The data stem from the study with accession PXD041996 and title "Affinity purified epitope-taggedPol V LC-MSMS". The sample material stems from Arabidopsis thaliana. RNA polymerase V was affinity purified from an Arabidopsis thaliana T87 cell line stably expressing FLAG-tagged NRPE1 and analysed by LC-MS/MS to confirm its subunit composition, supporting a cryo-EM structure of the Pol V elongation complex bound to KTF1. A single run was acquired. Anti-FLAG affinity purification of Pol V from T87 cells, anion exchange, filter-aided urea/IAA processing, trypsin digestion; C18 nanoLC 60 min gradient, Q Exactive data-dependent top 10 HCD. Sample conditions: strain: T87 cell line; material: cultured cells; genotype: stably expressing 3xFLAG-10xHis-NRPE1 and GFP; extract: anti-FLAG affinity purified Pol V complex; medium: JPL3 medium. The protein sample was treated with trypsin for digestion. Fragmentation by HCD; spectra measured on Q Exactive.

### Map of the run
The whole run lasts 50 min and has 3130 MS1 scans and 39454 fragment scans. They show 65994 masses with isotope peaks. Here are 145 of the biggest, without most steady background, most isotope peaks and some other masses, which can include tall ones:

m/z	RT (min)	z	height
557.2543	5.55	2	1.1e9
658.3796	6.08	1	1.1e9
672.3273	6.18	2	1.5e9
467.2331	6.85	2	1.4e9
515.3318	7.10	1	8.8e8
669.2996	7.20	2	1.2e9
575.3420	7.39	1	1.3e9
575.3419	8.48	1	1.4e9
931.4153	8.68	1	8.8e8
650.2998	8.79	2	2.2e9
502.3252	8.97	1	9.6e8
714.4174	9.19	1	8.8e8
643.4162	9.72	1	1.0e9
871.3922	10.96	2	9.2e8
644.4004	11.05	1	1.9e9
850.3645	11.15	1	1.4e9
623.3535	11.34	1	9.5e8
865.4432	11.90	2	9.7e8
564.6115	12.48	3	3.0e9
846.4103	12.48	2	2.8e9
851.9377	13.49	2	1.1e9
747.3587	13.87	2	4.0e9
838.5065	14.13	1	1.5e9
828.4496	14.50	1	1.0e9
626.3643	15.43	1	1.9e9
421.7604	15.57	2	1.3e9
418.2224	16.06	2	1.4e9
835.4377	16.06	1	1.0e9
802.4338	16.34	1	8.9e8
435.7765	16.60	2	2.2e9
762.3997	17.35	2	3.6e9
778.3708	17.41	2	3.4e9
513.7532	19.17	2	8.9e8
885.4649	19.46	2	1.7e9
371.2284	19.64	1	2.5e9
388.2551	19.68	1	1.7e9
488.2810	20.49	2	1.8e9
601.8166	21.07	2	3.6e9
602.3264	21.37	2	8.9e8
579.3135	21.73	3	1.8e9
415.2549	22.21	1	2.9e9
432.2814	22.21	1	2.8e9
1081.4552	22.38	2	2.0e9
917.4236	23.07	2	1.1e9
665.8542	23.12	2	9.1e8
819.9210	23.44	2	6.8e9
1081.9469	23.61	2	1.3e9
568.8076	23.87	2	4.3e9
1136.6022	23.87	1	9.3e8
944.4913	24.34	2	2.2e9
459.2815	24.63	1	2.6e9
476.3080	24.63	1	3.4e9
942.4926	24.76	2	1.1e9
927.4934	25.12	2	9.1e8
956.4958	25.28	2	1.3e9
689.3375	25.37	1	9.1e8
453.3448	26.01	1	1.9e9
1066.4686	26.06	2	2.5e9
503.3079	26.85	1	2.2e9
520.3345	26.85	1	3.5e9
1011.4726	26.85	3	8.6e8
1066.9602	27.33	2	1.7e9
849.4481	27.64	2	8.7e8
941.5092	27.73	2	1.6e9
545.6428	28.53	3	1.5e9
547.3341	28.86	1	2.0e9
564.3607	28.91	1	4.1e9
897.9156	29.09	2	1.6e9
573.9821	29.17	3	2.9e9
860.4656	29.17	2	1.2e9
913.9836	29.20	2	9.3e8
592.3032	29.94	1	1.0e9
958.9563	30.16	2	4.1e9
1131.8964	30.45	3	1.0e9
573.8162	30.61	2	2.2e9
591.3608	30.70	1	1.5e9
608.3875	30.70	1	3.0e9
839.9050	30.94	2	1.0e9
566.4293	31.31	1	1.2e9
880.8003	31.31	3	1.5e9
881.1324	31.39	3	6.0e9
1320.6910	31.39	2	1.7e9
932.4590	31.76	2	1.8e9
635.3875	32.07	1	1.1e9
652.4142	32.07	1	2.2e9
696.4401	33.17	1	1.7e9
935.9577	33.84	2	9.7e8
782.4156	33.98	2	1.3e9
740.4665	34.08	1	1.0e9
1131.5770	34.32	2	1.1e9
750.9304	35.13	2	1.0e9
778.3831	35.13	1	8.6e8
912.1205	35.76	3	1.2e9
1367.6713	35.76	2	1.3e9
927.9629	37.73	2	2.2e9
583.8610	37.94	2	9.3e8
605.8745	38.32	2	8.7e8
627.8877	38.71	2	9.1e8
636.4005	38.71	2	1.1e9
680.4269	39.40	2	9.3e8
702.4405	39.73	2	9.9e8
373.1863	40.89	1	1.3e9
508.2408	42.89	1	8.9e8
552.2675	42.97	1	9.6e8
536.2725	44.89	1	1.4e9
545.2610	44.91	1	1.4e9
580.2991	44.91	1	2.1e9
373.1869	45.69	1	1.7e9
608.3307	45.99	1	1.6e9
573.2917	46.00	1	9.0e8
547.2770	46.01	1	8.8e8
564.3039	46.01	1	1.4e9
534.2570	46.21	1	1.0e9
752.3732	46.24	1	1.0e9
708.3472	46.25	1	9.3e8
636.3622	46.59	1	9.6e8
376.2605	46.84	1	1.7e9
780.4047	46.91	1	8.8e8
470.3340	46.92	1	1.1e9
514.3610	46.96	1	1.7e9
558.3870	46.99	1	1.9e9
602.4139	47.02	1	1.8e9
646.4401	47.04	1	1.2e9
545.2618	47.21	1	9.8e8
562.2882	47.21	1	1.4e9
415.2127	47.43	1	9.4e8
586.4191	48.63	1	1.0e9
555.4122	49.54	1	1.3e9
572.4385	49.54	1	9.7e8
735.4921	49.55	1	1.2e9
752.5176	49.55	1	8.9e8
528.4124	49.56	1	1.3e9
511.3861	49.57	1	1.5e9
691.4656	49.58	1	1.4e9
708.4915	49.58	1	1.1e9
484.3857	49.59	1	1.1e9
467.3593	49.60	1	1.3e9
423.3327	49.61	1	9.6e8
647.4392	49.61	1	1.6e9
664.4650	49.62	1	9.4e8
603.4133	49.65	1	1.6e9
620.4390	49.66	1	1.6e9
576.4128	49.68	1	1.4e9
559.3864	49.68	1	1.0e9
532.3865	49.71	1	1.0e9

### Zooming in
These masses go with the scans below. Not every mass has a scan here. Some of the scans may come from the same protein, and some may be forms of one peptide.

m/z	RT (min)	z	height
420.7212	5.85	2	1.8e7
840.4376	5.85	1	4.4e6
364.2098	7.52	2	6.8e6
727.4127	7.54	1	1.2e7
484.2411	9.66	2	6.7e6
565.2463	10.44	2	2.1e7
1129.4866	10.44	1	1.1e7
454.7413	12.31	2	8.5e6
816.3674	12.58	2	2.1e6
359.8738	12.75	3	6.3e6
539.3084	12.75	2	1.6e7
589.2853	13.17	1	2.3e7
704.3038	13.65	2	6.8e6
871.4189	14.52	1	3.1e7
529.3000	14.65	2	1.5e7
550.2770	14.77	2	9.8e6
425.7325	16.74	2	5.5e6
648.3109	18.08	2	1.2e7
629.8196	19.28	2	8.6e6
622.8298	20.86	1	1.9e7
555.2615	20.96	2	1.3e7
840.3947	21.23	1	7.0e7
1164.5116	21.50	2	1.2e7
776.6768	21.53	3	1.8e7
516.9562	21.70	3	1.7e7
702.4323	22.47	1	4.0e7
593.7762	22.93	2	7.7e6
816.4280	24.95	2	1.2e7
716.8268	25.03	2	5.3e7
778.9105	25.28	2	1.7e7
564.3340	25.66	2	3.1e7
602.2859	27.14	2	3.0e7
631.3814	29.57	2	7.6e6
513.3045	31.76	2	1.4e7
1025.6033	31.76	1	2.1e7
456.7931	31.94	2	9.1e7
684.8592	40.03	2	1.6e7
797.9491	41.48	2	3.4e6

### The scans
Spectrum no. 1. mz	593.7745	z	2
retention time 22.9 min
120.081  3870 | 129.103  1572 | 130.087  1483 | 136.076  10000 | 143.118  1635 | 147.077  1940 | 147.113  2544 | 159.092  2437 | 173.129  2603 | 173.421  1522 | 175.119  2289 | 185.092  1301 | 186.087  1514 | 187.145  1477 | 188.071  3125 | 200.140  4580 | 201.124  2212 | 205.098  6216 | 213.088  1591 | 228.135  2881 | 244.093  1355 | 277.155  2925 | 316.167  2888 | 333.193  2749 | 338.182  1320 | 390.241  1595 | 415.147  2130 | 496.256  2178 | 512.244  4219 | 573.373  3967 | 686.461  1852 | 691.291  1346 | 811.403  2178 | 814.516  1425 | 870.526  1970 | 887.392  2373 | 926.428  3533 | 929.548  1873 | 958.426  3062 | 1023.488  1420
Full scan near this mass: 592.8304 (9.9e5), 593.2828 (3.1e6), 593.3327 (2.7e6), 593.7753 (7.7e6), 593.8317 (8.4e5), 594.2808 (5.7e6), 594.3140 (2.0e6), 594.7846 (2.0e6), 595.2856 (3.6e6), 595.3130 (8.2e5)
Matches:
1. YPDSDIYWK 0.99
From: Sucrose synthase 1 (SUS1, P49040) (or a close relative)
Explained peaks:
129.10: y1-H2O+
130.09: y1-NH3+
136.08: immonium Y
147.11: y1+
159.09: immonium W
316.17: y2-NH3+
333.19: y2+
415.15: PDSD internal
496.26: y3+
512.24: y8++
691.29: b6+
811.40: y6+
926.43: y7+
1023.49: y8+

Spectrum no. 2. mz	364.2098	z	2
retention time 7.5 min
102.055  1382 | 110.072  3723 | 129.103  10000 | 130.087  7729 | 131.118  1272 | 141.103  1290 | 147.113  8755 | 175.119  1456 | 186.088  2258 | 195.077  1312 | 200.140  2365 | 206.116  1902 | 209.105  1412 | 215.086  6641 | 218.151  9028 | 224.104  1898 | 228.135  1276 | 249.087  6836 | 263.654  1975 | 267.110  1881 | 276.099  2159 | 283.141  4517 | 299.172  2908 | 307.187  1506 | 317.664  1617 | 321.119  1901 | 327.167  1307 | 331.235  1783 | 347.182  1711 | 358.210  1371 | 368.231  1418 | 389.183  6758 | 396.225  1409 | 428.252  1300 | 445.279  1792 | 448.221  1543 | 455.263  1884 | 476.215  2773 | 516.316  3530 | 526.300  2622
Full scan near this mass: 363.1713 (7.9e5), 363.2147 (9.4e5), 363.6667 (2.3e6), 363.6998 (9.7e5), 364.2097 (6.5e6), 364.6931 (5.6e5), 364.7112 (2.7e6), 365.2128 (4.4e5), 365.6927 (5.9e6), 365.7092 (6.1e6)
Matches:
1. NPANLAK 0.99
From: FAM10 family protein At4g22670 (At4g22670, Q93YR3)
Explained peaks:
129.10: y1-H2O+
130.09: y1-NH3+
147.11: y1+
195.08: b2-NH3+
200.14: y2-H2O+
218.15: y2+
283.14: b3+
299.17: ANL internal
307.19: y6++
331.24: y3+
396.23: PANL internal
428.25: y4-NH3+
445.28: y4+
516.32: y5+

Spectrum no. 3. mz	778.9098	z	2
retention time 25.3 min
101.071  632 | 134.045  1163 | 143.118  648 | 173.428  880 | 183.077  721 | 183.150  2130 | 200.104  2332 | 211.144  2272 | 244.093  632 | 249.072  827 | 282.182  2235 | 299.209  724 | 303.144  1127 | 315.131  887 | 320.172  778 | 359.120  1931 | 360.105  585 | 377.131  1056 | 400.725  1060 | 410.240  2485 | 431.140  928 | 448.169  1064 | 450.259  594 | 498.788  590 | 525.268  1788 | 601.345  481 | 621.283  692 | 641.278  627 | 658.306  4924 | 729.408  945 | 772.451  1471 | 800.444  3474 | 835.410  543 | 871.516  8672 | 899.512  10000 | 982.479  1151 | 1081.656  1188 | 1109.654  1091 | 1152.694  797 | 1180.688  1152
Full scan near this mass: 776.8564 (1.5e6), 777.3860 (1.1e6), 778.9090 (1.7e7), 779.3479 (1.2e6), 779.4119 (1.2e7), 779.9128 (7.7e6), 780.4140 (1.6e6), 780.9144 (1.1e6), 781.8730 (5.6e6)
Matches:
1. YRPLAQAVPLAQDD 0.99
From: Sucrose synthase 1 (SUS1, P49040)
Explained peaks:
101.07: immonium Q
134.05: y1+
183.15: PL-CO internal
200.10: AQ internal
211.14: PL internal
244.09: QD internal
249.07: y2+
282.18: PLA internal
303.14: b2-NH3+
315.13: AQD internal
320.17: b2+
359.12: y3-H2O+
360.11: y3-NH3+
377.13: y3+
400.73: b7++
410.24: PLAQ internal
431.14: y4-NH3+
448.17: y4+
450.26: b8++
498.79: b9++
525.27: PLAQD internal
601.35: b5+
641.28: y6-NH3+
658.31: y6+
729.41: b6+
772.45: a7+
800.44: b7+
871.52: a8+
899.51: b8+
1081.66: a10+
1109.65: b10+
1152.69: a11+
1180.69: b11+

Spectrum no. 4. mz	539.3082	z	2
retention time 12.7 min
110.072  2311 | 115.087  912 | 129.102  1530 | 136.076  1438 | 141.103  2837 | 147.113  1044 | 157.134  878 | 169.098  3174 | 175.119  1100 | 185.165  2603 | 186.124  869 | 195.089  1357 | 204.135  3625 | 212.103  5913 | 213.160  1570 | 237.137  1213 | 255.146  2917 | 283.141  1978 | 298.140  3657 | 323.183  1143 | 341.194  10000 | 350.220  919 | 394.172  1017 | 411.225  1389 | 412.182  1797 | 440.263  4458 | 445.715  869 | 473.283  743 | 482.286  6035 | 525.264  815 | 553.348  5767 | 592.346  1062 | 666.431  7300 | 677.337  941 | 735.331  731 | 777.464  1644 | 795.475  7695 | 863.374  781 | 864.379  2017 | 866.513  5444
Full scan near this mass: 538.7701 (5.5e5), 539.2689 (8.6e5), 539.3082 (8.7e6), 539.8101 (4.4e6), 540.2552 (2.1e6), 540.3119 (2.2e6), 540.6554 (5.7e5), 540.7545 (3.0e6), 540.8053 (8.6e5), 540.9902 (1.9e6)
Matches:
1. GGPAEIIVHGK 0.99
From: Sucrose synthase 1 (SUS1, P49040) (or a close relative)
Explained peaks:
110.07: immonium H
129.10: y1-H2O+
141.10: PA-CO internal
147.11: y1+
169.10: PA internal
185.17: IV-CO internal
186.12: y2-H2O+
195.09: HG internal
204.14: y2+
212.10: b3+
213.16: IV internal
237.14: VH internal
255.15: a4+
283.14: b4+
298.14: PAE internal
323.18: y3-H2O+
341.19: y3+
350.22: IVH internal
394.17: b5-H2O+
411.23: PAEI internal
412.18: b5+
440.26: y4+
473.28: y9-H2O++
482.29: y9++
525.26: b6+
553.35: y5+
666.43: y6+
777.46: y7-H2O+
795.48: y7+
866.51: y8+

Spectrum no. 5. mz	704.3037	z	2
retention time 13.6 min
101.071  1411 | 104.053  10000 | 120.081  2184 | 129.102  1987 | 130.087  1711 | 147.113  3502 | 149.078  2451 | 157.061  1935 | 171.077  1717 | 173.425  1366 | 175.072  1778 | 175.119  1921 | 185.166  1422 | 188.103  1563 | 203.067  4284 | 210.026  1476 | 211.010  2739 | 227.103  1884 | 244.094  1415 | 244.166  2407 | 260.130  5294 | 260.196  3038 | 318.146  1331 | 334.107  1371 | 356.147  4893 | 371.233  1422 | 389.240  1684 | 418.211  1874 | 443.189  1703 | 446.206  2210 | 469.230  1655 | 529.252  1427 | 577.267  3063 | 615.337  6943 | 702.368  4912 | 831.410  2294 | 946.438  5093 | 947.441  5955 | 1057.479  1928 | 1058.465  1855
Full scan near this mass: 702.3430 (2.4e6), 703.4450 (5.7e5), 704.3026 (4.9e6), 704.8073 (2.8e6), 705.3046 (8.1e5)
Matches:
1. SDMQDESPEEIK 0.99
From: 14-3-3-like protein GF14 phi (GRF4, P46077)
Explained peaks:
101.07: immonium Q
104.05: immonium M
129.10: y1-H2O+
130.09: y1-NH3+
147.11: y1+
175.07: a2+
203.07: b2+
227.10: PE internal
244.09: QD internal
260.20: y2+
334.11: b3+
356.15: PEE internal
371.23: y3-H2O+
389.24: y3+
469.23: PEEI internal
615.34: y5+
702.37: y6+
831.41: y7+
946.44: y8+
947.44: y8+ M+1
1057.48: y9-NH3+

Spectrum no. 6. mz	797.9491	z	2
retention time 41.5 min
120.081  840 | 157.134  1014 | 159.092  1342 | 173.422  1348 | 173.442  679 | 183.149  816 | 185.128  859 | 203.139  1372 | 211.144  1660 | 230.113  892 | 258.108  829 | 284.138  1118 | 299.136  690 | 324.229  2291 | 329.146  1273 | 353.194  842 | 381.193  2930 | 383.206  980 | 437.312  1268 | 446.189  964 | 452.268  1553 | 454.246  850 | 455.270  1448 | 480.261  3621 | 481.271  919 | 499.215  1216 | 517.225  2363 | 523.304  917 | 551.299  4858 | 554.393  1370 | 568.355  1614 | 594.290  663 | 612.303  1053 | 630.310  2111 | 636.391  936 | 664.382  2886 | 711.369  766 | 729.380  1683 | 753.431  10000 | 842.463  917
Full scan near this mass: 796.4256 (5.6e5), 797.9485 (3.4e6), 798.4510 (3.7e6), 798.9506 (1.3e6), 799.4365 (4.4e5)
Matches:
1. STQEAIVLPPWVALA 0.90
From: Sucrose synthase 1 (SUS1, P49040)
Explained peaks:
159.09: immonium W
185.13: y2-H2O+
203.14: y2+
299.14: b3-H2O+
329.15: QEA internal
381.19: PPW internal
383.21: PWV internal
446.19: b4+
454.25: PWVA internal
480.26: PPWV internal
499.22: b5-H2O+
517.23: b5+
551.30: PPWVA internal
612.30: b6-H2O+
630.31: b6+
664.38: PPWVAL internal
711.37: b7-H2O+
729.38: b7+
753.43: y7+
842.46: b8+

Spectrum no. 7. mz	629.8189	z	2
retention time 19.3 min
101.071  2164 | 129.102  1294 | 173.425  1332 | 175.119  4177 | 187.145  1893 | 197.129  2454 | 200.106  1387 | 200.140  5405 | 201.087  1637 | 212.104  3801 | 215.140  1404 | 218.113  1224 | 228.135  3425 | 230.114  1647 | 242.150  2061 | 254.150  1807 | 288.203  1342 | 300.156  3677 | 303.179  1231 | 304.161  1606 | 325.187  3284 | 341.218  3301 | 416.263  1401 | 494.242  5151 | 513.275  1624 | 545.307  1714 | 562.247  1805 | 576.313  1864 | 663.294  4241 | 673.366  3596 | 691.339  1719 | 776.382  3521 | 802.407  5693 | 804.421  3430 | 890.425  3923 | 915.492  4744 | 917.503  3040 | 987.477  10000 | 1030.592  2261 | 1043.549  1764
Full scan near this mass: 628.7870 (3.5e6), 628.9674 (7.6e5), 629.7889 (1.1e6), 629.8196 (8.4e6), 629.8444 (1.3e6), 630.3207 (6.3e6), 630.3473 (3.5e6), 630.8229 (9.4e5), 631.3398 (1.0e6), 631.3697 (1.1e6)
Matches:
1. ASLPNLTEEER 0.99
From: External alternative NAD(P)H-ubiquinone oxidoreductase B4, mitochondrial (NDB4, Q9SKT7)
Explained peaks:
175.12: y1+
254.15: b3-H2O+
304.16: y2+
325.19: LPN internal
494.24: y8++
562.25: y4+
663.29: y5+
776.38: y6+
890.43: y7+
987.48: y8+

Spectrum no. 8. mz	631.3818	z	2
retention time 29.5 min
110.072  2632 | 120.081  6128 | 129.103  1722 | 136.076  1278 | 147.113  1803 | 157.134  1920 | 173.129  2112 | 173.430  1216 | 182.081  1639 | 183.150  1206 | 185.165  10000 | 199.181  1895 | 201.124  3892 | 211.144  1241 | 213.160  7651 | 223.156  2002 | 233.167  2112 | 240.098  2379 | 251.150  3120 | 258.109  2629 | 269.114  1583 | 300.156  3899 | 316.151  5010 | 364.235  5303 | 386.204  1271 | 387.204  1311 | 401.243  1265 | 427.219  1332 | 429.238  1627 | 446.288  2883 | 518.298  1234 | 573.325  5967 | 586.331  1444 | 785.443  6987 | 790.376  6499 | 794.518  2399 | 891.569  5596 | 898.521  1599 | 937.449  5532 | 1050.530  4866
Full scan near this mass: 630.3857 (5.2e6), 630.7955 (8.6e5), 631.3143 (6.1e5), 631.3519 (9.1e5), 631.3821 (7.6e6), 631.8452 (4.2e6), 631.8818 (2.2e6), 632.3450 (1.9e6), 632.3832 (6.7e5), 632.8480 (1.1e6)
Matches:
1. EQLPPGILGPIK 0.90
From: Sialidase domain-containing protein (Q9FHH3)
Explained peaks:
129.10: y1-H2O+
147.11: y1+
240.10: b2-H2O+
258.11: b2+
446.29: y9++
794.52: y8+
891.57: y9+

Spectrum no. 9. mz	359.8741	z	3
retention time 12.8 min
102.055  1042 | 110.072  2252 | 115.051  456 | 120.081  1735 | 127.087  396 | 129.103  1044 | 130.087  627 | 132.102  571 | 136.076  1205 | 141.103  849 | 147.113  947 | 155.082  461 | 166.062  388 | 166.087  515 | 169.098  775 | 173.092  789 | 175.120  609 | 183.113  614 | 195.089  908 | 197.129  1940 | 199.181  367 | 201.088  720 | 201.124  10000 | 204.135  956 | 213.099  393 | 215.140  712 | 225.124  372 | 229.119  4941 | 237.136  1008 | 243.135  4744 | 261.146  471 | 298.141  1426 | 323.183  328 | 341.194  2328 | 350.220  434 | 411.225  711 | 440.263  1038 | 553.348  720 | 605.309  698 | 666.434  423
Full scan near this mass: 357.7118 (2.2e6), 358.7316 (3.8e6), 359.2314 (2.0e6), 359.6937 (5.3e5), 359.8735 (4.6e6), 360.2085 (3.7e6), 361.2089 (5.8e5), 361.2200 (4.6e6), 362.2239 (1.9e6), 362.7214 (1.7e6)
Same neutral mass as scan 4, at another charge and at about the same time. The peaks in common include scan 4's y1+, y2+, y3+, y4+, y5+ and y6+.
Matches:
1. GGPAEIIVHGK 0.99
From: Sucrose synthase 1 (SUS1, P49040) (or a close relative)
Explained peaks:
102.06: immonium E
110.07: immonium H
115.05: b2+
129.10: y1-H2O+
130.09: y1-NH3+
147.11: y1+
204.14: y2+
323.18: y3-H2O+
341.19: y3+
440.26: y4+
553.35: y5+
666.43: y6+

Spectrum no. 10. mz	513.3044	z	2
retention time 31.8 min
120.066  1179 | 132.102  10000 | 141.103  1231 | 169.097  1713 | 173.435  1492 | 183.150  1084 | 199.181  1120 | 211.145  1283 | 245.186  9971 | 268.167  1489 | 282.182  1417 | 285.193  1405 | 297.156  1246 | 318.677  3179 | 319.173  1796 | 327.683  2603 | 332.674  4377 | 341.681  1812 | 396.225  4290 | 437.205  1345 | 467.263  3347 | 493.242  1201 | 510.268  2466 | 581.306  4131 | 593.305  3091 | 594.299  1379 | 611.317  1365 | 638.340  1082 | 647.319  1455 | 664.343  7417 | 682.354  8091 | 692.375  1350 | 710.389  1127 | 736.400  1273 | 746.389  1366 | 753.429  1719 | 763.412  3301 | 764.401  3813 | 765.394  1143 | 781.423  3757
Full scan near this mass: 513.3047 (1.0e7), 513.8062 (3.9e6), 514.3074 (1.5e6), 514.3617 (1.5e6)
Matches:
1. APLGQNTVLL 0.99
From: Large ribosomal subunit protein eL18y (RPL18B, P42791) (or a close relative)
Explained peaks:
132.10: y1+
141.10: a2+
169.10: b2+
183.15: PL-CO internal
211.15: PL internal
245.19: y2+
268.17: PLG internal
282.18: b3+
396.23: PLGQ internal
467.26: b5+
510.27: PLGQN internal
581.31: b6+
611.32: PLGQNT internal
664.34: b7-H2O+
682.35: b7+
753.43: a8+
763.41: b8-H2O+
764.40: b8-NH3+
781.42: b8+

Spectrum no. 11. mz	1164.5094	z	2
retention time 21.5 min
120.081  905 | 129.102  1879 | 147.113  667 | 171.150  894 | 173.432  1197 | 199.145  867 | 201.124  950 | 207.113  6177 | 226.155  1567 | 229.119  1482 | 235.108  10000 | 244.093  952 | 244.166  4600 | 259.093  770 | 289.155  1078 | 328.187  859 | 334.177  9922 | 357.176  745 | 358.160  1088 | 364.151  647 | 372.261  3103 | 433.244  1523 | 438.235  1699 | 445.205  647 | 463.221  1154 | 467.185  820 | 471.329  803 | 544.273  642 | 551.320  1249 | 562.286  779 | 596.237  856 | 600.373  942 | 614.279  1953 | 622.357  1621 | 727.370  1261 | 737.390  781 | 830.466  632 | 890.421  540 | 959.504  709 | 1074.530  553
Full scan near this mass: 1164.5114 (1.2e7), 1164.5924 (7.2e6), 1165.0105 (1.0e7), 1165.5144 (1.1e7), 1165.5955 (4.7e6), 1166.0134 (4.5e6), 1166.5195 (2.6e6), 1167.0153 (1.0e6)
Matches:
1. SFVVEESDDDMDETEEVKPK 0.99
From: FAM10 family protein At4g22670 (At4g22670, Q93YR3)
Explained peaks:
120.08: immonium F
129.10: y1-H2O+
147.11: y1+
171.15: VV-CO internal
199.15: VV internal
201.12: VE-CO internal
207.11: a2+
226.16: y2-H2O+
229.12: VE internal
235.11: b2+
244.17: y2+
259.09: EE internal
328.19: VVE internal
334.18: b3+
358.16: VEE internal
372.26: y3+
433.24: b4+
471.33: y4+
544.27: b5-H2O+
562.29: b5+
600.37: y5+
830.47: y7+
959.50: y8+
1074.53: y9+

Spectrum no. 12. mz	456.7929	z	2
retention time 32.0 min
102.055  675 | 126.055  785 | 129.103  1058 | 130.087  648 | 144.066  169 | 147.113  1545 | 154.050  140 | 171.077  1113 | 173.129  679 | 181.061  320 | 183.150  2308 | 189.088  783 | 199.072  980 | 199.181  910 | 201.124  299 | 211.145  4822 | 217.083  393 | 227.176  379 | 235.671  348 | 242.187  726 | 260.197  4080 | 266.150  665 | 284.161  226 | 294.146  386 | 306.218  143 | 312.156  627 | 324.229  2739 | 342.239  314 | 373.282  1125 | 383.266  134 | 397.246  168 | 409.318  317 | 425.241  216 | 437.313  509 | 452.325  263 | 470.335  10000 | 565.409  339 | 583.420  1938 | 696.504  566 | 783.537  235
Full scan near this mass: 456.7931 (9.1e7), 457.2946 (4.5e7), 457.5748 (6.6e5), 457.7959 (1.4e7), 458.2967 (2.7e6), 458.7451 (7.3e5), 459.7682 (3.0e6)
Matches:
1. ESLLPLLK 0.99
From: Sucrose synthase 1 (SUS1, P49040)
Explained peaks:
102.06: a1+
129.10: y1-H2O+
130.09: y1-NH3+
147.11: y1+
173.13: SL-CO internal
183.15: LP-CO internal
189.09: a2+
199.07: b2-H2O+
199.18: LL-CO internal
201.12: SL internal
211.15: LP internal
217.08: b2+
227.18: LL internal
235.67: y4++
242.19: y2-H2O+
260.20: y2+
312.16: b3-H2O+
324.23: LLP internal
373.28: y3+
383.27: y7-H2O++
425.24: b4-H2O+
437.31: LLPL internal
452.33: y4-H2O+
470.34: y4+
583.42: y5+
696.50: y6+
783.54: y7+

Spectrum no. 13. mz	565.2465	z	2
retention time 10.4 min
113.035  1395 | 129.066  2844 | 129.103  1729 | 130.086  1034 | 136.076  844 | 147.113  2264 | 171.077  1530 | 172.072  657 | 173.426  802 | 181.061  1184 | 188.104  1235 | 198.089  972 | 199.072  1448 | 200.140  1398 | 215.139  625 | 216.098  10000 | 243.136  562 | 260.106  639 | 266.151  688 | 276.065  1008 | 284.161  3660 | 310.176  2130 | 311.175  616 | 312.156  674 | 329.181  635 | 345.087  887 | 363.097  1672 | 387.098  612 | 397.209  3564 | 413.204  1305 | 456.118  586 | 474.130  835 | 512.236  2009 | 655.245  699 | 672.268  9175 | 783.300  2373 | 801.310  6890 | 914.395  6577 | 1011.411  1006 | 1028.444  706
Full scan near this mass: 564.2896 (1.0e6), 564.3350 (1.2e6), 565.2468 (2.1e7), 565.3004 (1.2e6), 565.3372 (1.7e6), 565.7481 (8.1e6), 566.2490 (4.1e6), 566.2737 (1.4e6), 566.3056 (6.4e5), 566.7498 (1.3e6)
Matches:
1. TNLEC(+57.02)DSYK 0.99
From: 26S proteasome regulatory subunit 6A homolog A (RPT5A, Q9SEI2)
Explained peaks:
129.10: y1-H2O+
130.09: y1-NH3+
136.08: immonium Y
147.11: y1+
188.10: a2+
198.09: b2-H2O+
199.07: b2-NH3+
215.14: LE-CO internal
216.10: b2+
243.14: LE internal
276.07: C(+57.02)D internal
310.18: y2+
311.18: b3-H2O+
312.16: b3-NH3+
329.18: b3+
345.09: C(+57.02)DS-H2O internal
363.10: C(+57.02)DS internal
397.21: y3+
512.24: y4+
655.25: y5-NH3+
672.27: y5+
783.30: y6-H2O+
801.31: y6+
914.40: y7+
1011.41: y8-NH3+
1028.44: y8+

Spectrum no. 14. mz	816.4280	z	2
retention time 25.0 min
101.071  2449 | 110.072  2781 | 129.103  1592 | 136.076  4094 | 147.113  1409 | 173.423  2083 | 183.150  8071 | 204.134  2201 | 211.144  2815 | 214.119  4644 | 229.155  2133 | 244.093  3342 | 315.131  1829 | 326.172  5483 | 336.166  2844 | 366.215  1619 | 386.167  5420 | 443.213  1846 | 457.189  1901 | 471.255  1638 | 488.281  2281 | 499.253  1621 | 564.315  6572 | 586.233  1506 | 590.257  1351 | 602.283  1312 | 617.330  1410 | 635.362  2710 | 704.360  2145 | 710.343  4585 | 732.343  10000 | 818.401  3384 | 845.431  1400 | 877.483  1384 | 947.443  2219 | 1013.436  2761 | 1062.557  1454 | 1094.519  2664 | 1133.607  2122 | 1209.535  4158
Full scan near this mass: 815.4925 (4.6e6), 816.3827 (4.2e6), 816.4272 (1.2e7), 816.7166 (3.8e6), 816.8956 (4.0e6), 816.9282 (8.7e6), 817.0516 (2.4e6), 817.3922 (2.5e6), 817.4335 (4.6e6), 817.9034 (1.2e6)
Matches:
1. AAQDIANAELAPTHPI 0.99
From: 14-3-3-like protein GF14 phi (GRF4, P46077)
Explained peaks:
101.07: immonium Q
110.07: immonium H
211.14: y2-H2O+
229.16: y2+
315.13: AQD internal
336.17: PTH internal
366.22: y3+
386.17: b4+
471.26: a5+
499.25: b5+
564.32: y5+
877.48: y8+
1062.56: y10+
1133.61: y11+

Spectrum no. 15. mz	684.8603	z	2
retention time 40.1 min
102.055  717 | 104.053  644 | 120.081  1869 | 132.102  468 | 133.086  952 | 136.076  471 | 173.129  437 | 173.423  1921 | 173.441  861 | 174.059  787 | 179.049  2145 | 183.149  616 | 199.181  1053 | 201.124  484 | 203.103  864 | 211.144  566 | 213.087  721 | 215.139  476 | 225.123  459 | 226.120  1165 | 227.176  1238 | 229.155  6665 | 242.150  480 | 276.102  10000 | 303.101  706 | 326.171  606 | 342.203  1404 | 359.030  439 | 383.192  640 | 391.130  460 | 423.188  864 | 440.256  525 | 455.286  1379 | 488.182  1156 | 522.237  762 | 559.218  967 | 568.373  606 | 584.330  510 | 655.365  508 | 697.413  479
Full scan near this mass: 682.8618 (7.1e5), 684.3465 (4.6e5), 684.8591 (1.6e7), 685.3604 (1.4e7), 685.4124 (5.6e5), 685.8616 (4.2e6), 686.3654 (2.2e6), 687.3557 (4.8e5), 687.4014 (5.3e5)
Matches:
1. LLLDLLEAPDPC(+57.02) 0.98
From: Sucrose synthase 1 (SUS1, P49040) (or a close relative)
Explained peaks:
102.06: immonium E
179.05: y1+
199.18: a2+
227.18: b2+
276.10: y2+
342.20: LLD internal
391.13: y3+
455.29: b4+
488.18: y4+
559.22: y5+
568.37: b5+

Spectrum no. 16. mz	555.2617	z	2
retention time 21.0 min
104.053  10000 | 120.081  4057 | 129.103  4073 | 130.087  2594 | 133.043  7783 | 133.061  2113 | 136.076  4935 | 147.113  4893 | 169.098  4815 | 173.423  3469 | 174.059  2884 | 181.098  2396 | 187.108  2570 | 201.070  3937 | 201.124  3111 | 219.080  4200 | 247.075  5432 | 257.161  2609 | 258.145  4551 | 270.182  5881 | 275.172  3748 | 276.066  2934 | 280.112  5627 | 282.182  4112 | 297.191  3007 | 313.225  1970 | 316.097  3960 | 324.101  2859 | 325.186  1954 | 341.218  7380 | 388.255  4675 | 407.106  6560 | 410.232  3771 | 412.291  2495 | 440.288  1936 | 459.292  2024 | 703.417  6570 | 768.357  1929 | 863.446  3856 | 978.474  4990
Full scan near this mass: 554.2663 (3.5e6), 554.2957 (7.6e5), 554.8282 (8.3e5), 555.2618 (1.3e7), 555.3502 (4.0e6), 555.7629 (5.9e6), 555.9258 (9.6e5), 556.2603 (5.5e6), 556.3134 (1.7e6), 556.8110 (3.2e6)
Matches:
1. MDC(+57.02)FPALQK 0.99
From: Protein transport protein SEC13 homolog B (SEC13B, O64740)
Explained peaks:
104.05: immonium M
120.08: immonium F
129.10: y1-H2O+
130.09: y1-NH3+
133.04: immonium C(cam)
147.11: y1+
169.10: PA internal
219.08: a2+
247.08: b2+
257.16: y2-H2O+
258.15: y2-NH3+
275.17: y2+
276.07: DC(+57.02) internal
282.18: PAL internal
388.26: y3+
407.11: b3+
459.29: y4+
703.42: y6+
863.45: y7+
978.47: y8+

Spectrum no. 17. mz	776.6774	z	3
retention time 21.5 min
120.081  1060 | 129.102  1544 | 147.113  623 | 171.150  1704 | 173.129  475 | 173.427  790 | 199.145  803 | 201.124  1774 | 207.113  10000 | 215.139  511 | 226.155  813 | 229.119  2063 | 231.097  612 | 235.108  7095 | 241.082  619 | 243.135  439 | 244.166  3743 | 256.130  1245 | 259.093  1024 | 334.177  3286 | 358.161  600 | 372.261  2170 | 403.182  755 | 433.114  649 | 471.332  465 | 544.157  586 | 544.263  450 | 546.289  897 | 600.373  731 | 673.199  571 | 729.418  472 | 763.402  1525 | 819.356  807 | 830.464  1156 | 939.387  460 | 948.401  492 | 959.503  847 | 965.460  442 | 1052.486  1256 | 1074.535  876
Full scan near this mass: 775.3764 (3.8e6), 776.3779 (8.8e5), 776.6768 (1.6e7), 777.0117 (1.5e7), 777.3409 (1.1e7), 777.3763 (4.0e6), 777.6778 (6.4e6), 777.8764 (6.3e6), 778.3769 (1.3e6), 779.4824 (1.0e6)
The same neutral mass as scan 11, at another charge and at about the same time. Shared peaks include scan 11's y1+, y2+, y3+, y4+, y5+, y7+, y8+ and y9+.
Matches:
1. SFVVEESDDDMDETEEVKPK 0.99
From: FAM10 family protein At4g22670 (At4g22670, Q93YR3)
Explained peaks:
120.08: immonium F
129.10: y1-H2O+
147.11: y1+
171.15: VV-CO internal
199.15: VV internal
201.12: VE-CO internal
207.11: a2+
226.16: y2-H2O+
229.12: VE internal
231.10: ET internal
235.11: b2+
241.08: EE-H2O internal
244.17: y2+
259.09: EE internal
334.18: b3+
358.16: VEE internal
372.26: y3+
471.33: y4+
600.37: y5+
729.42: y6+
830.46: y7+
939.39: y16-H2O++
959.50: y8+
1074.54: y9+

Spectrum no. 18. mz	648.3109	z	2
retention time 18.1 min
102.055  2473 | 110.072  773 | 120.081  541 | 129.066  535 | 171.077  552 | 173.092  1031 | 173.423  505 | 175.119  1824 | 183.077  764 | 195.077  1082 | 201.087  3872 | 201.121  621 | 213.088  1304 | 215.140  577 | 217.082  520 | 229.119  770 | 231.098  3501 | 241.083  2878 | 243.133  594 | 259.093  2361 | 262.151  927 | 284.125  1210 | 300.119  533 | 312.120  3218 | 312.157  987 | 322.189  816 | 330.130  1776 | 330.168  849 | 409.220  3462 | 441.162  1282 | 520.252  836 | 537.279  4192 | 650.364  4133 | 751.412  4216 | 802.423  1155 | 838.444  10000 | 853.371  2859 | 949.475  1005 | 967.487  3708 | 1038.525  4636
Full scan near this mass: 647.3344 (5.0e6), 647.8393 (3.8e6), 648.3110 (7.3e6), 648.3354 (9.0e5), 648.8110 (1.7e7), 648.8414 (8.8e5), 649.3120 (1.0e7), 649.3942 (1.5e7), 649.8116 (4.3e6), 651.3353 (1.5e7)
Matches:
1. LDTLPSEYDSR 0.75
2. other 0.25
From: 26S proteasome regulatory subunit 6A homolog A (RPT5A, Q9SEI2) (or a close relative), if the peptide is right
Explained peaks:
102.06: immonium E
175.12: y1+
201.12: a2+
229.12: b2+
262.15: y2+
312.16: b3-H2O+
330.17: b3+
853.37: y7+

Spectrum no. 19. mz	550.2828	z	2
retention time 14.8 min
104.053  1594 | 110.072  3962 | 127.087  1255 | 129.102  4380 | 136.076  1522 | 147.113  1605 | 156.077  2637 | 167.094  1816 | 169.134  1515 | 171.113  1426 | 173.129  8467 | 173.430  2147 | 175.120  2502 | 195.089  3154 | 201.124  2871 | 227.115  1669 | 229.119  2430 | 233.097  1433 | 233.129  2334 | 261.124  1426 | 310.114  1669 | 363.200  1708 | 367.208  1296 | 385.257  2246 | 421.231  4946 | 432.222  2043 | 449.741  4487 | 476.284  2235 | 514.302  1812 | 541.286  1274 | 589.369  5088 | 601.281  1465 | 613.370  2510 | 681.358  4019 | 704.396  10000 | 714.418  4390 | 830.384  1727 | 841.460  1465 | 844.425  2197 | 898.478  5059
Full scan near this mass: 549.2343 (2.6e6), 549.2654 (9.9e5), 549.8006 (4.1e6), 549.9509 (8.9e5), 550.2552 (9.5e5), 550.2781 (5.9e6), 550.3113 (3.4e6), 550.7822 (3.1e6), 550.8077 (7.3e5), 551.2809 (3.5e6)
Matches:
1. LGVTQC(+57.02)TIAH 0.80
2. other 0.20
From: Sucrose synthase 1 (SUS1, P49040) (or a close relative), if the peptide is right
Explained peaks:
110.07: immonium H
156.08: y1+
171.11: b2+
227.12: y2+
601.28: y5+
830.38: y7+

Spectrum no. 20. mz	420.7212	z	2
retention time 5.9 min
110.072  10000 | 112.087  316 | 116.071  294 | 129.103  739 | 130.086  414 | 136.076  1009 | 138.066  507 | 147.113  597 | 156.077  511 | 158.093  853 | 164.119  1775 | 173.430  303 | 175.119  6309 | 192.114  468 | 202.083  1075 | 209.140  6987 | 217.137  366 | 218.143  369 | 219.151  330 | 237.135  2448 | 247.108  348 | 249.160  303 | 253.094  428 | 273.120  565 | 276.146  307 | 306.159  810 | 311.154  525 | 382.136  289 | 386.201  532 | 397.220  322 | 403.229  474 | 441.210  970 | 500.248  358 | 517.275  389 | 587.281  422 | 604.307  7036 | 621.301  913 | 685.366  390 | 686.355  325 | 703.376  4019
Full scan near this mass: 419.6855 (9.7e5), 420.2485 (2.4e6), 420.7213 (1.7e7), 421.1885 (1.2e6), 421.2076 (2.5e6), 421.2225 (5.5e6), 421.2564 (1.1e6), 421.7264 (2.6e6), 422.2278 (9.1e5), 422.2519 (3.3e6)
Matches:
1. HVSNLDR 0.99
From: Sucrose synthase 1 (SUS1, P49040) (or a close relative)
Explained peaks:
110.07: immonium H
112.09: immonium R-NH3
158.09: y1-NH3+
175.12: y1+
202.08: SN internal
209.14: a2+
237.14: b2+
273.12: y2-NH3+
306.16: b3-H2O+
386.20: y3-NH3+
403.23: y3+
500.25: y4-NH3+
517.28: y4+
587.28: y5-NH3+
604.31: y5+
685.37: y6-H2O+
686.36: y6-NH3+
703.38: y6+

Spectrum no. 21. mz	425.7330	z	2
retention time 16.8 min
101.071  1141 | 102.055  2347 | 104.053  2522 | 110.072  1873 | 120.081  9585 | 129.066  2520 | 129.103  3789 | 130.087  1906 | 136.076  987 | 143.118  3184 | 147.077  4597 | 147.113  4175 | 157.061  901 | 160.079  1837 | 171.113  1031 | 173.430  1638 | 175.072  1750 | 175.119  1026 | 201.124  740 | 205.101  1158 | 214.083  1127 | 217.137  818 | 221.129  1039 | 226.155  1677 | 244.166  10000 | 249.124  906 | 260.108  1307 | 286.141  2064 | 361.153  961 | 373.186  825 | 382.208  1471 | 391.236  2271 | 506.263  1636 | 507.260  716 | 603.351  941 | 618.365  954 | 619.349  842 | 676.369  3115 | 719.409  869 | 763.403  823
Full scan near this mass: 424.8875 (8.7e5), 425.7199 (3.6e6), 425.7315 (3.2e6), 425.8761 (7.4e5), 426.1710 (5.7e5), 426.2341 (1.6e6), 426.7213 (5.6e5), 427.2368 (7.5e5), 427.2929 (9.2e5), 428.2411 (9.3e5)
Matches:
1. MTMQLVK 0.85
2. other 0.15
From: Peter Pan-like protein (PPAN, Q9ASU7)
Explained peaks:
101.07: immonium Q
104.05: immonium M
129.10: y1-H2O+
130.09: y1-NH3+
147.11: y1+
205.10: a2+
244.17: y4++
361.15: TMQ internal
618.37: y5+
719.41: y6+

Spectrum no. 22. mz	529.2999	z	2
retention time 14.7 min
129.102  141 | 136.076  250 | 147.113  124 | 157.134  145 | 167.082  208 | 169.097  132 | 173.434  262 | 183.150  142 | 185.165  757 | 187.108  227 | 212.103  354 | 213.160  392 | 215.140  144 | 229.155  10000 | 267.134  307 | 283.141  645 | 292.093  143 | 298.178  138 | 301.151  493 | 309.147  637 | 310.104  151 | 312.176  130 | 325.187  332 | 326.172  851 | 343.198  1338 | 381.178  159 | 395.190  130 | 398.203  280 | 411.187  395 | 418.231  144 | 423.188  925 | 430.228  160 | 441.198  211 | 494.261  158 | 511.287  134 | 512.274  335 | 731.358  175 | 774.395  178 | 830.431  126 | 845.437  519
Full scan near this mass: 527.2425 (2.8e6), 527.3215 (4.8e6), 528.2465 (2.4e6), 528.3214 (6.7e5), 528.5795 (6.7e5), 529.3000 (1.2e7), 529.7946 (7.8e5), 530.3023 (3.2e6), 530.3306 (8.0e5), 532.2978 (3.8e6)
Matches:
1. VLAENLAAEK 0.90
From: Kinesin-like protein KIN-13B (KIN13B, Q940Y8)
Explained peaks:
129.10: y1-H2O+
147.11: y1+
185.17: a2+
213.16: b2+
418.23: y4+
774.40: y7+
845.44: y8+

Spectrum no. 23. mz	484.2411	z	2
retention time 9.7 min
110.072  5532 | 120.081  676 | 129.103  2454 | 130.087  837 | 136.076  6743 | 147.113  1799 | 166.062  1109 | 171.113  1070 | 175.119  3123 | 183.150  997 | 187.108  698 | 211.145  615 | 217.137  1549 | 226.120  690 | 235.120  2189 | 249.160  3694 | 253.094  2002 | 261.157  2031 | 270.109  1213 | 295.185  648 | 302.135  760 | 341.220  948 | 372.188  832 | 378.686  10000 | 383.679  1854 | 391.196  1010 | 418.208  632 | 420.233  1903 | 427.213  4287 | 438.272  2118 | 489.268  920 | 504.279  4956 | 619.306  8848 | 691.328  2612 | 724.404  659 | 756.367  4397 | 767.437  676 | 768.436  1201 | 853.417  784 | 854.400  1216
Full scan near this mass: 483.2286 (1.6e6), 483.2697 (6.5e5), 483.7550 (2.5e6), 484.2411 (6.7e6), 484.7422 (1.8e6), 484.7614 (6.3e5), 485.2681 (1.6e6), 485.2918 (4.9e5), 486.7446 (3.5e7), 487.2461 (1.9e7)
Matches:
1. LYSDVENK 0.90
From: Sucrose synthase 1 (SUS1, P49040)
Explained peaks:
129.10: y1-H2O+
130.09: y1-NH3+
136.08: immonium Y
147.11: y1+
249.16: a2+
261.16: y2+
302.14: SDV internal
372.19: y3-H2O+
489.27: y4+
691.33: y6+
854.40: y7+

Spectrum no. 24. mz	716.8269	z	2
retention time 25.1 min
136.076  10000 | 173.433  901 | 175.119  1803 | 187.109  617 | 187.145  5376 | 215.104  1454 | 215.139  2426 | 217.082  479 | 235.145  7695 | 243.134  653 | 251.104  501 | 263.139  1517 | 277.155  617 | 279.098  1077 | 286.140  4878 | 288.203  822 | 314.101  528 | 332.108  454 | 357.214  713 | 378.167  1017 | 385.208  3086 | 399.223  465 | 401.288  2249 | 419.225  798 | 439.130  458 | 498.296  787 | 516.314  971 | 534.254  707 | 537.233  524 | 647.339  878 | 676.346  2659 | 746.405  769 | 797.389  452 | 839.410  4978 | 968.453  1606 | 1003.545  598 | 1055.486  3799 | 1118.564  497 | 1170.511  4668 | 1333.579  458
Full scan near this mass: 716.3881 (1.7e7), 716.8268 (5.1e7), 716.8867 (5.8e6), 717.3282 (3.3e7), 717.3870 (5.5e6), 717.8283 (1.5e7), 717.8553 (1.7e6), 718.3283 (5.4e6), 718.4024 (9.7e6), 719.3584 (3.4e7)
Matches:
1. VYDSEYC(+57.02)DILR 0.99
From: Sucrose synthase 1 (SUS1, P49040)
Explained peaks:
136.08: immonium Y
175.12: y1+
217.08: SE internal
235.15: a2+
251.10: YD-CO internal
263.14: b2+
279.10: YD internal
288.20: y2+
314.10: DSE-H2O internal
332.11: DSE internal
378.17: b3+
401.29: y3+
439.13: YC(+57.02)D internal
516.31: y4+
676.35: y5+
839.41: y6+
968.45: y7+
1055.49: y8+
1170.51: y9+
1333.58: y10+
Likely interfering peptide: TIVDGSLVIDSANK/2 at m/z 716.39, with b2+ 215.14, y4+ 419.23, y5+ 534.25, y6+ 647.34, y7+ 746.41, y10+ 1003.55, y11+ 1118.56

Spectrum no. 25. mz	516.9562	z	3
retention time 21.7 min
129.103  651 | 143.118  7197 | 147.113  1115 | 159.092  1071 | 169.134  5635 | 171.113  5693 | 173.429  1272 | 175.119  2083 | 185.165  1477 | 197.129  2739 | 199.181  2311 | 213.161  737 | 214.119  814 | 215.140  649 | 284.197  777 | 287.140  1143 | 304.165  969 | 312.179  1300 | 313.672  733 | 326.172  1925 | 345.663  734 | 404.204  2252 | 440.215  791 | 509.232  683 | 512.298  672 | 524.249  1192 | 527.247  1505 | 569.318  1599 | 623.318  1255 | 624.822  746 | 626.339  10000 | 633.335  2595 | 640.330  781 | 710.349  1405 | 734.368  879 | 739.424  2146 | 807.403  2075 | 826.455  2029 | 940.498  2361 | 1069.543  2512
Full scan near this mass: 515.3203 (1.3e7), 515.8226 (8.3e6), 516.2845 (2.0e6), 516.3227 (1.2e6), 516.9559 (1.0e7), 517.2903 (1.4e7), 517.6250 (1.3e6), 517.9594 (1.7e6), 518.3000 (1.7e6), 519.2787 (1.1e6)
Matches:
1. AVLPVENSLGGSIHR 0.99
From: Arogenate dehydratase 3, chloroplastic (ADT3, Q9ZUY3) (or a close relative)
Explained peaks:
143.12: a2+
169.13: PV-CO internal
171.11: b2+
175.12: y1+
185.17: VL-CO internal
197.13: PV internal
213.16: VL internal
284.20: b3+
312.18: y2+
313.67: y6++
326.17: PVE internal
440.22: PVEN internal
512.30: y4+
527.25: PVENS internal
569.32: y5+
624.82: y12-NH3++
626.34: y6+
633.34: y12++
640.33: PVENSL internal
739.42: y7+
826.46: y8+
940.50: y9+
1069.54: y10+

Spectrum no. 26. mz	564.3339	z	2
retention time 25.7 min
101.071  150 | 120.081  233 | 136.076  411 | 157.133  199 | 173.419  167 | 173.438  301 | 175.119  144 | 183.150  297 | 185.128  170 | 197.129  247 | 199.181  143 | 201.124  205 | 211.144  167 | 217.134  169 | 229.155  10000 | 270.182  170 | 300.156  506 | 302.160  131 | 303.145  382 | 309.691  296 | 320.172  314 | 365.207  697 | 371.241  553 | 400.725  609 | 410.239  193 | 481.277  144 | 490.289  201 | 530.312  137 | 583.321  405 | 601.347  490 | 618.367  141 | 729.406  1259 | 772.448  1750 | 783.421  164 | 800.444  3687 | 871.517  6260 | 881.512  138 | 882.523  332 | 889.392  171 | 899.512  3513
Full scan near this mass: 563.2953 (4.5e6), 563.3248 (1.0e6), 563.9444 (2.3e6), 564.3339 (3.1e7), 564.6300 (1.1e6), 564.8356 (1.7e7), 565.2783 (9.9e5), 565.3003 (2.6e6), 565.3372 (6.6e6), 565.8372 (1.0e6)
Against scan 3, the neutral mass is about 429.15 Da lighter. The peaks in common include scan 3's b2+, b5+, b6+, b7+, b7++ and b8+. Shifted by that mass: scan 3's y6+ to 229.16 (y2+ here).
Matches:
1. YRPLAQAVPL 0.99
From: Sucrose synthase 1 (SUS1, P49040) (or a close relative)
Explained peaks:
101.07: immonium Q
136.08: immonium Y
157.13: LA-CO internal
185.13: LA internal
197.13: VP internal
211.14: y2-H2O+
229.16: y2+
302.16: b2-H2O+
303.15: b2-NH3+
320.17: b2+
365.21: b6++
400.73: b7++
410.24: PLAQ internal
481.28: PLAQA internal
530.31: b4+
601.35: b5+
729.41: b6+
772.45: a7+
783.42: b7-NH3+
800.44: b7+
871.52: a8+
899.51: b8+

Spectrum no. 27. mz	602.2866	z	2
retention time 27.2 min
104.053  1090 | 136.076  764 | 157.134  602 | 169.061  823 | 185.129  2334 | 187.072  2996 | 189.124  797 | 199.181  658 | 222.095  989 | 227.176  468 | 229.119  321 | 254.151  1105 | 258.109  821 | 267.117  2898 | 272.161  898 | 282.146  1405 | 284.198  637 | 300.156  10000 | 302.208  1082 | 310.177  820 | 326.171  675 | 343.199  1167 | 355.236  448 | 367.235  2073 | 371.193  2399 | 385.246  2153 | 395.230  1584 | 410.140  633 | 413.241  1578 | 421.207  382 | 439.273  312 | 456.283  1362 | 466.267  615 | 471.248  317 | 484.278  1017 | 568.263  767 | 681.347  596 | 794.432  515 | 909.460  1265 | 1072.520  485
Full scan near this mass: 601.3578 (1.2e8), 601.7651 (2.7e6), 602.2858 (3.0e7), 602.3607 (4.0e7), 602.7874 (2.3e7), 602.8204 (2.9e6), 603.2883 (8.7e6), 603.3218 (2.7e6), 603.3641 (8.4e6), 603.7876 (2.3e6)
Matches:
1. MYDLIEEYK 0.99
From: Sucrose synthase 1 (SUS1, P49040)
Explained peaks:
104.05: immonium M
136.08: immonium Y
267.12: a2+
310.18: y2+
410.14: b3+
421.21: y3-H2O+
568.26: y4+
681.35: y5+
794.43: y6+
909.46: y7+
1072.52: y8+

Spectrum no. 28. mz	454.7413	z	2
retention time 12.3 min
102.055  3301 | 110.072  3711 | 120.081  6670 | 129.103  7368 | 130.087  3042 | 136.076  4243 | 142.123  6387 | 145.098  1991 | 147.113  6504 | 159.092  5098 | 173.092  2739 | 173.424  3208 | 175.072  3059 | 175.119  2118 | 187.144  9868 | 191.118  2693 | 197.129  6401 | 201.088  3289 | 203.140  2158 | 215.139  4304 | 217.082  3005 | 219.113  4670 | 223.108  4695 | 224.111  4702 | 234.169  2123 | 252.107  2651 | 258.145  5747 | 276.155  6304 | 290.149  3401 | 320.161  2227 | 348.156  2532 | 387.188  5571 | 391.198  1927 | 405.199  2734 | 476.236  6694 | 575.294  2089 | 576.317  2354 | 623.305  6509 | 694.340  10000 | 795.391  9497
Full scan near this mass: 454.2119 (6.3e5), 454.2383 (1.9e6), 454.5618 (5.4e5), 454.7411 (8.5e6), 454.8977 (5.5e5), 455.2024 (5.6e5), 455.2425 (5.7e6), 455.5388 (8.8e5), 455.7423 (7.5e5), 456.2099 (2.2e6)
Matches:
1. ITAFAEEK 0.99
From: External alternative NAD(P)H-ubiquinone oxidoreductase B4, mitochondrial (NDB4, Q9SKT7)
Explained peaks:
102.06: immonium E
120.08: immonium F
129.10: y1-H2O+
130.09: y1-NH3+
145.10: TA-CO internal
147.11: y1+
173.09: TA internal
187.14: a2+
191.12: AF-CO internal
197.13: b2-H2O+
201.09: AE internal
215.14: b2+
219.11: AF internal
258.15: y2-H2O+
276.16: y2+
290.15: AFA internal
320.16: TAF internal
348.16: FAE internal
387.19: y3-H2O+
391.20: TAFA internal
405.20: y3+
476.24: y4+
623.31: y5+
694.34: y6+
795.39: y7+

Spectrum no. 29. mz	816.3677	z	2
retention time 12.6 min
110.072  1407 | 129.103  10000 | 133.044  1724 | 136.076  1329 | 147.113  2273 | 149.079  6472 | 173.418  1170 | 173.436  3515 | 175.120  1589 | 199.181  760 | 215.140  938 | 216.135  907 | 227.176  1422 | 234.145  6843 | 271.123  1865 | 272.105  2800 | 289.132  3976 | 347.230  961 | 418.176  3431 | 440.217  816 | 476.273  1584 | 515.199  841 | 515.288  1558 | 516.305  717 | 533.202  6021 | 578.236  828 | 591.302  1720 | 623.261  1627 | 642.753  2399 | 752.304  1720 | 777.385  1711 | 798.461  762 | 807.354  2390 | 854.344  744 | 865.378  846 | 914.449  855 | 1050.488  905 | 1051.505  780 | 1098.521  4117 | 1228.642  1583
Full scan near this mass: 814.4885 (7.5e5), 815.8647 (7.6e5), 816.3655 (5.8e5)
Matches:
1. C(+57.02)KEDPSHWDEISK selected as M+1 0.99
From: Sucrose synthase 1 (SUS1, P49040)
Explained peaks:
110.07: immonium H
129.10: y1-H2O+
133.04: a1+
147.11: y1+
216.14: y2-H2O+
234.15: y2+
271.12: b2-H2O+
272.11: b2-NH3+
289.13: b2+
347.23: y3+
418.18: b3+
476.27: y4+
515.20: b4-H2O+
533.20: b4+
578.24: b9++
591.30: y5+
623.26: PSHWD internal
642.75: b10++
752.30: PSHWDE internal
777.39: y6+
807.35: precursor-NH3++
854.34: b7+
914.45: y7+
1098.52: y9+

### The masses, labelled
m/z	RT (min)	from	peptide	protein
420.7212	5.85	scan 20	HVSNLDR	SUS1 (or a close relative)
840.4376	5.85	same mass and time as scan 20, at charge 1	HVSNLDR	SUS1 (or a close relative)
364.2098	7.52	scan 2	NPANLAK	At4g22670
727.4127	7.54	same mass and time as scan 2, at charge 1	NPANLAK	At4g22670
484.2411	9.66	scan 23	LYSDVENK	SUS1
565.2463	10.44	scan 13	TNLEC(+57.02)DSYK	RPT5A
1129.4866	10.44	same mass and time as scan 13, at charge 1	TNLEC(+57.02)DSYK	RPT5A
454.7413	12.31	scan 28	ITAFAEEK	NDB4
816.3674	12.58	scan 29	C(+57.02)KEDPSHWDEISK selected as M+1	SUS1
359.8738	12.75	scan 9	GGPAEIIVHGK	SUS1 (or a close relative)
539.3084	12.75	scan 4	GGPAEIIVHGK	SUS1 (or a close relative)
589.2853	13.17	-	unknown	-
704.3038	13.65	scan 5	SDMQDESPEEIK	GRF4
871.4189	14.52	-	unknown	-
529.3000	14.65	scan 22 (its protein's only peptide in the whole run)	VLAENLAAEK	KIN13B (rests on one peptide)
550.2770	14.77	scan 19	LGVTQC(+57.02)TIAH (uncertain)	SUS1 (or a close relative), if the peptide is right
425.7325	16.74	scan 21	MTMQLVK	PPAN
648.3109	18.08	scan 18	LDTLPSEYDSR (uncertain)	RPT5A (or a close relative), if the peptide is right
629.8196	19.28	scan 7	ASLPNLTEEER	NDB4
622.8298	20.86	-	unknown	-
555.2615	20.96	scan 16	MDC(+57.02)FPALQK	SEC13B
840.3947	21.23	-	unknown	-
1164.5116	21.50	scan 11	SFVVEESDDDMDETEEVKPK	At4g22670
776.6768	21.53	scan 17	SFVVEESDDDMDETEEVKPK	At4g22670
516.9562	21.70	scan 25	AVLPVENSLGGSIHR	ADT3 (or a close relative)
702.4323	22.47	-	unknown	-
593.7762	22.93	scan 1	YPDSDIYWK	SUS1 (or a close relative)
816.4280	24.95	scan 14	AAQDIANAELAPTHPI	GRF4
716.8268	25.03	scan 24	VYDSEYC(+57.02)DILR	SUS1
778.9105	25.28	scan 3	YRPLAQAVPLAQDD	SUS1
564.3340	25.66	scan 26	YRPLAQAVPL	SUS1 (or a close relative)
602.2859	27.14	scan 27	MYDLIEEYK	SUS1
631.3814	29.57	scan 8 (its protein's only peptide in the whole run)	EQLPPGILGPIK	Sialidase domain-containing protein (Q9FHH3) (rests on one peptide)
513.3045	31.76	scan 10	APLGQNTVLL	RPL18B (or a close relative)
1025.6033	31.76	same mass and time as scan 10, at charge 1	APLGQNTVLL	RPL18B (or a close relative)
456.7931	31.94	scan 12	ESLLPLLK	SUS1
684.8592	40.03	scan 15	LLLDLLEAPDPC(+57.02)	SUS1 (or a close relative)
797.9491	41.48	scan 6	STQEAIVLPPWVALA	SUS1

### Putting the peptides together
- Scans 1, 3, 4, 6, 9, 12, 15, 20, 23, 24, 26, 27 and 29: 12 peptides of Sucrose synthase 1 (SUS1, P49040). These scans cover residues 75-89, 175-182, 255-266, 356-366, 445-453, 554-561, 629-637, 697-707, 731-743, 774-780 and 795-808 of its 808 residues. 5 of the peptides could also come from a close relative. Scan 19 may belong here too.
- Scans 2, 11 and 17: 2 peptides of FAM10 family protein At4g22670 (At4g22670, Q93YR3). These scans cover residues 57-76 and 413-419 of its 441 residues.
- Scans 5 and 14: 2 peptides of 14-3-3-like protein GF14 phi (GRF4, P46077). These scans cover residues 163-178 and 242-253 of its 267 residues.
- Scans 7 and 28: 2 peptides of External alternative NAD(P)H-ubiquinone oxidoreductase B4, mitochondrial (NDB4, Q9SKT7). These scans cover residues 213-223 and 283-290 of its 582 residues.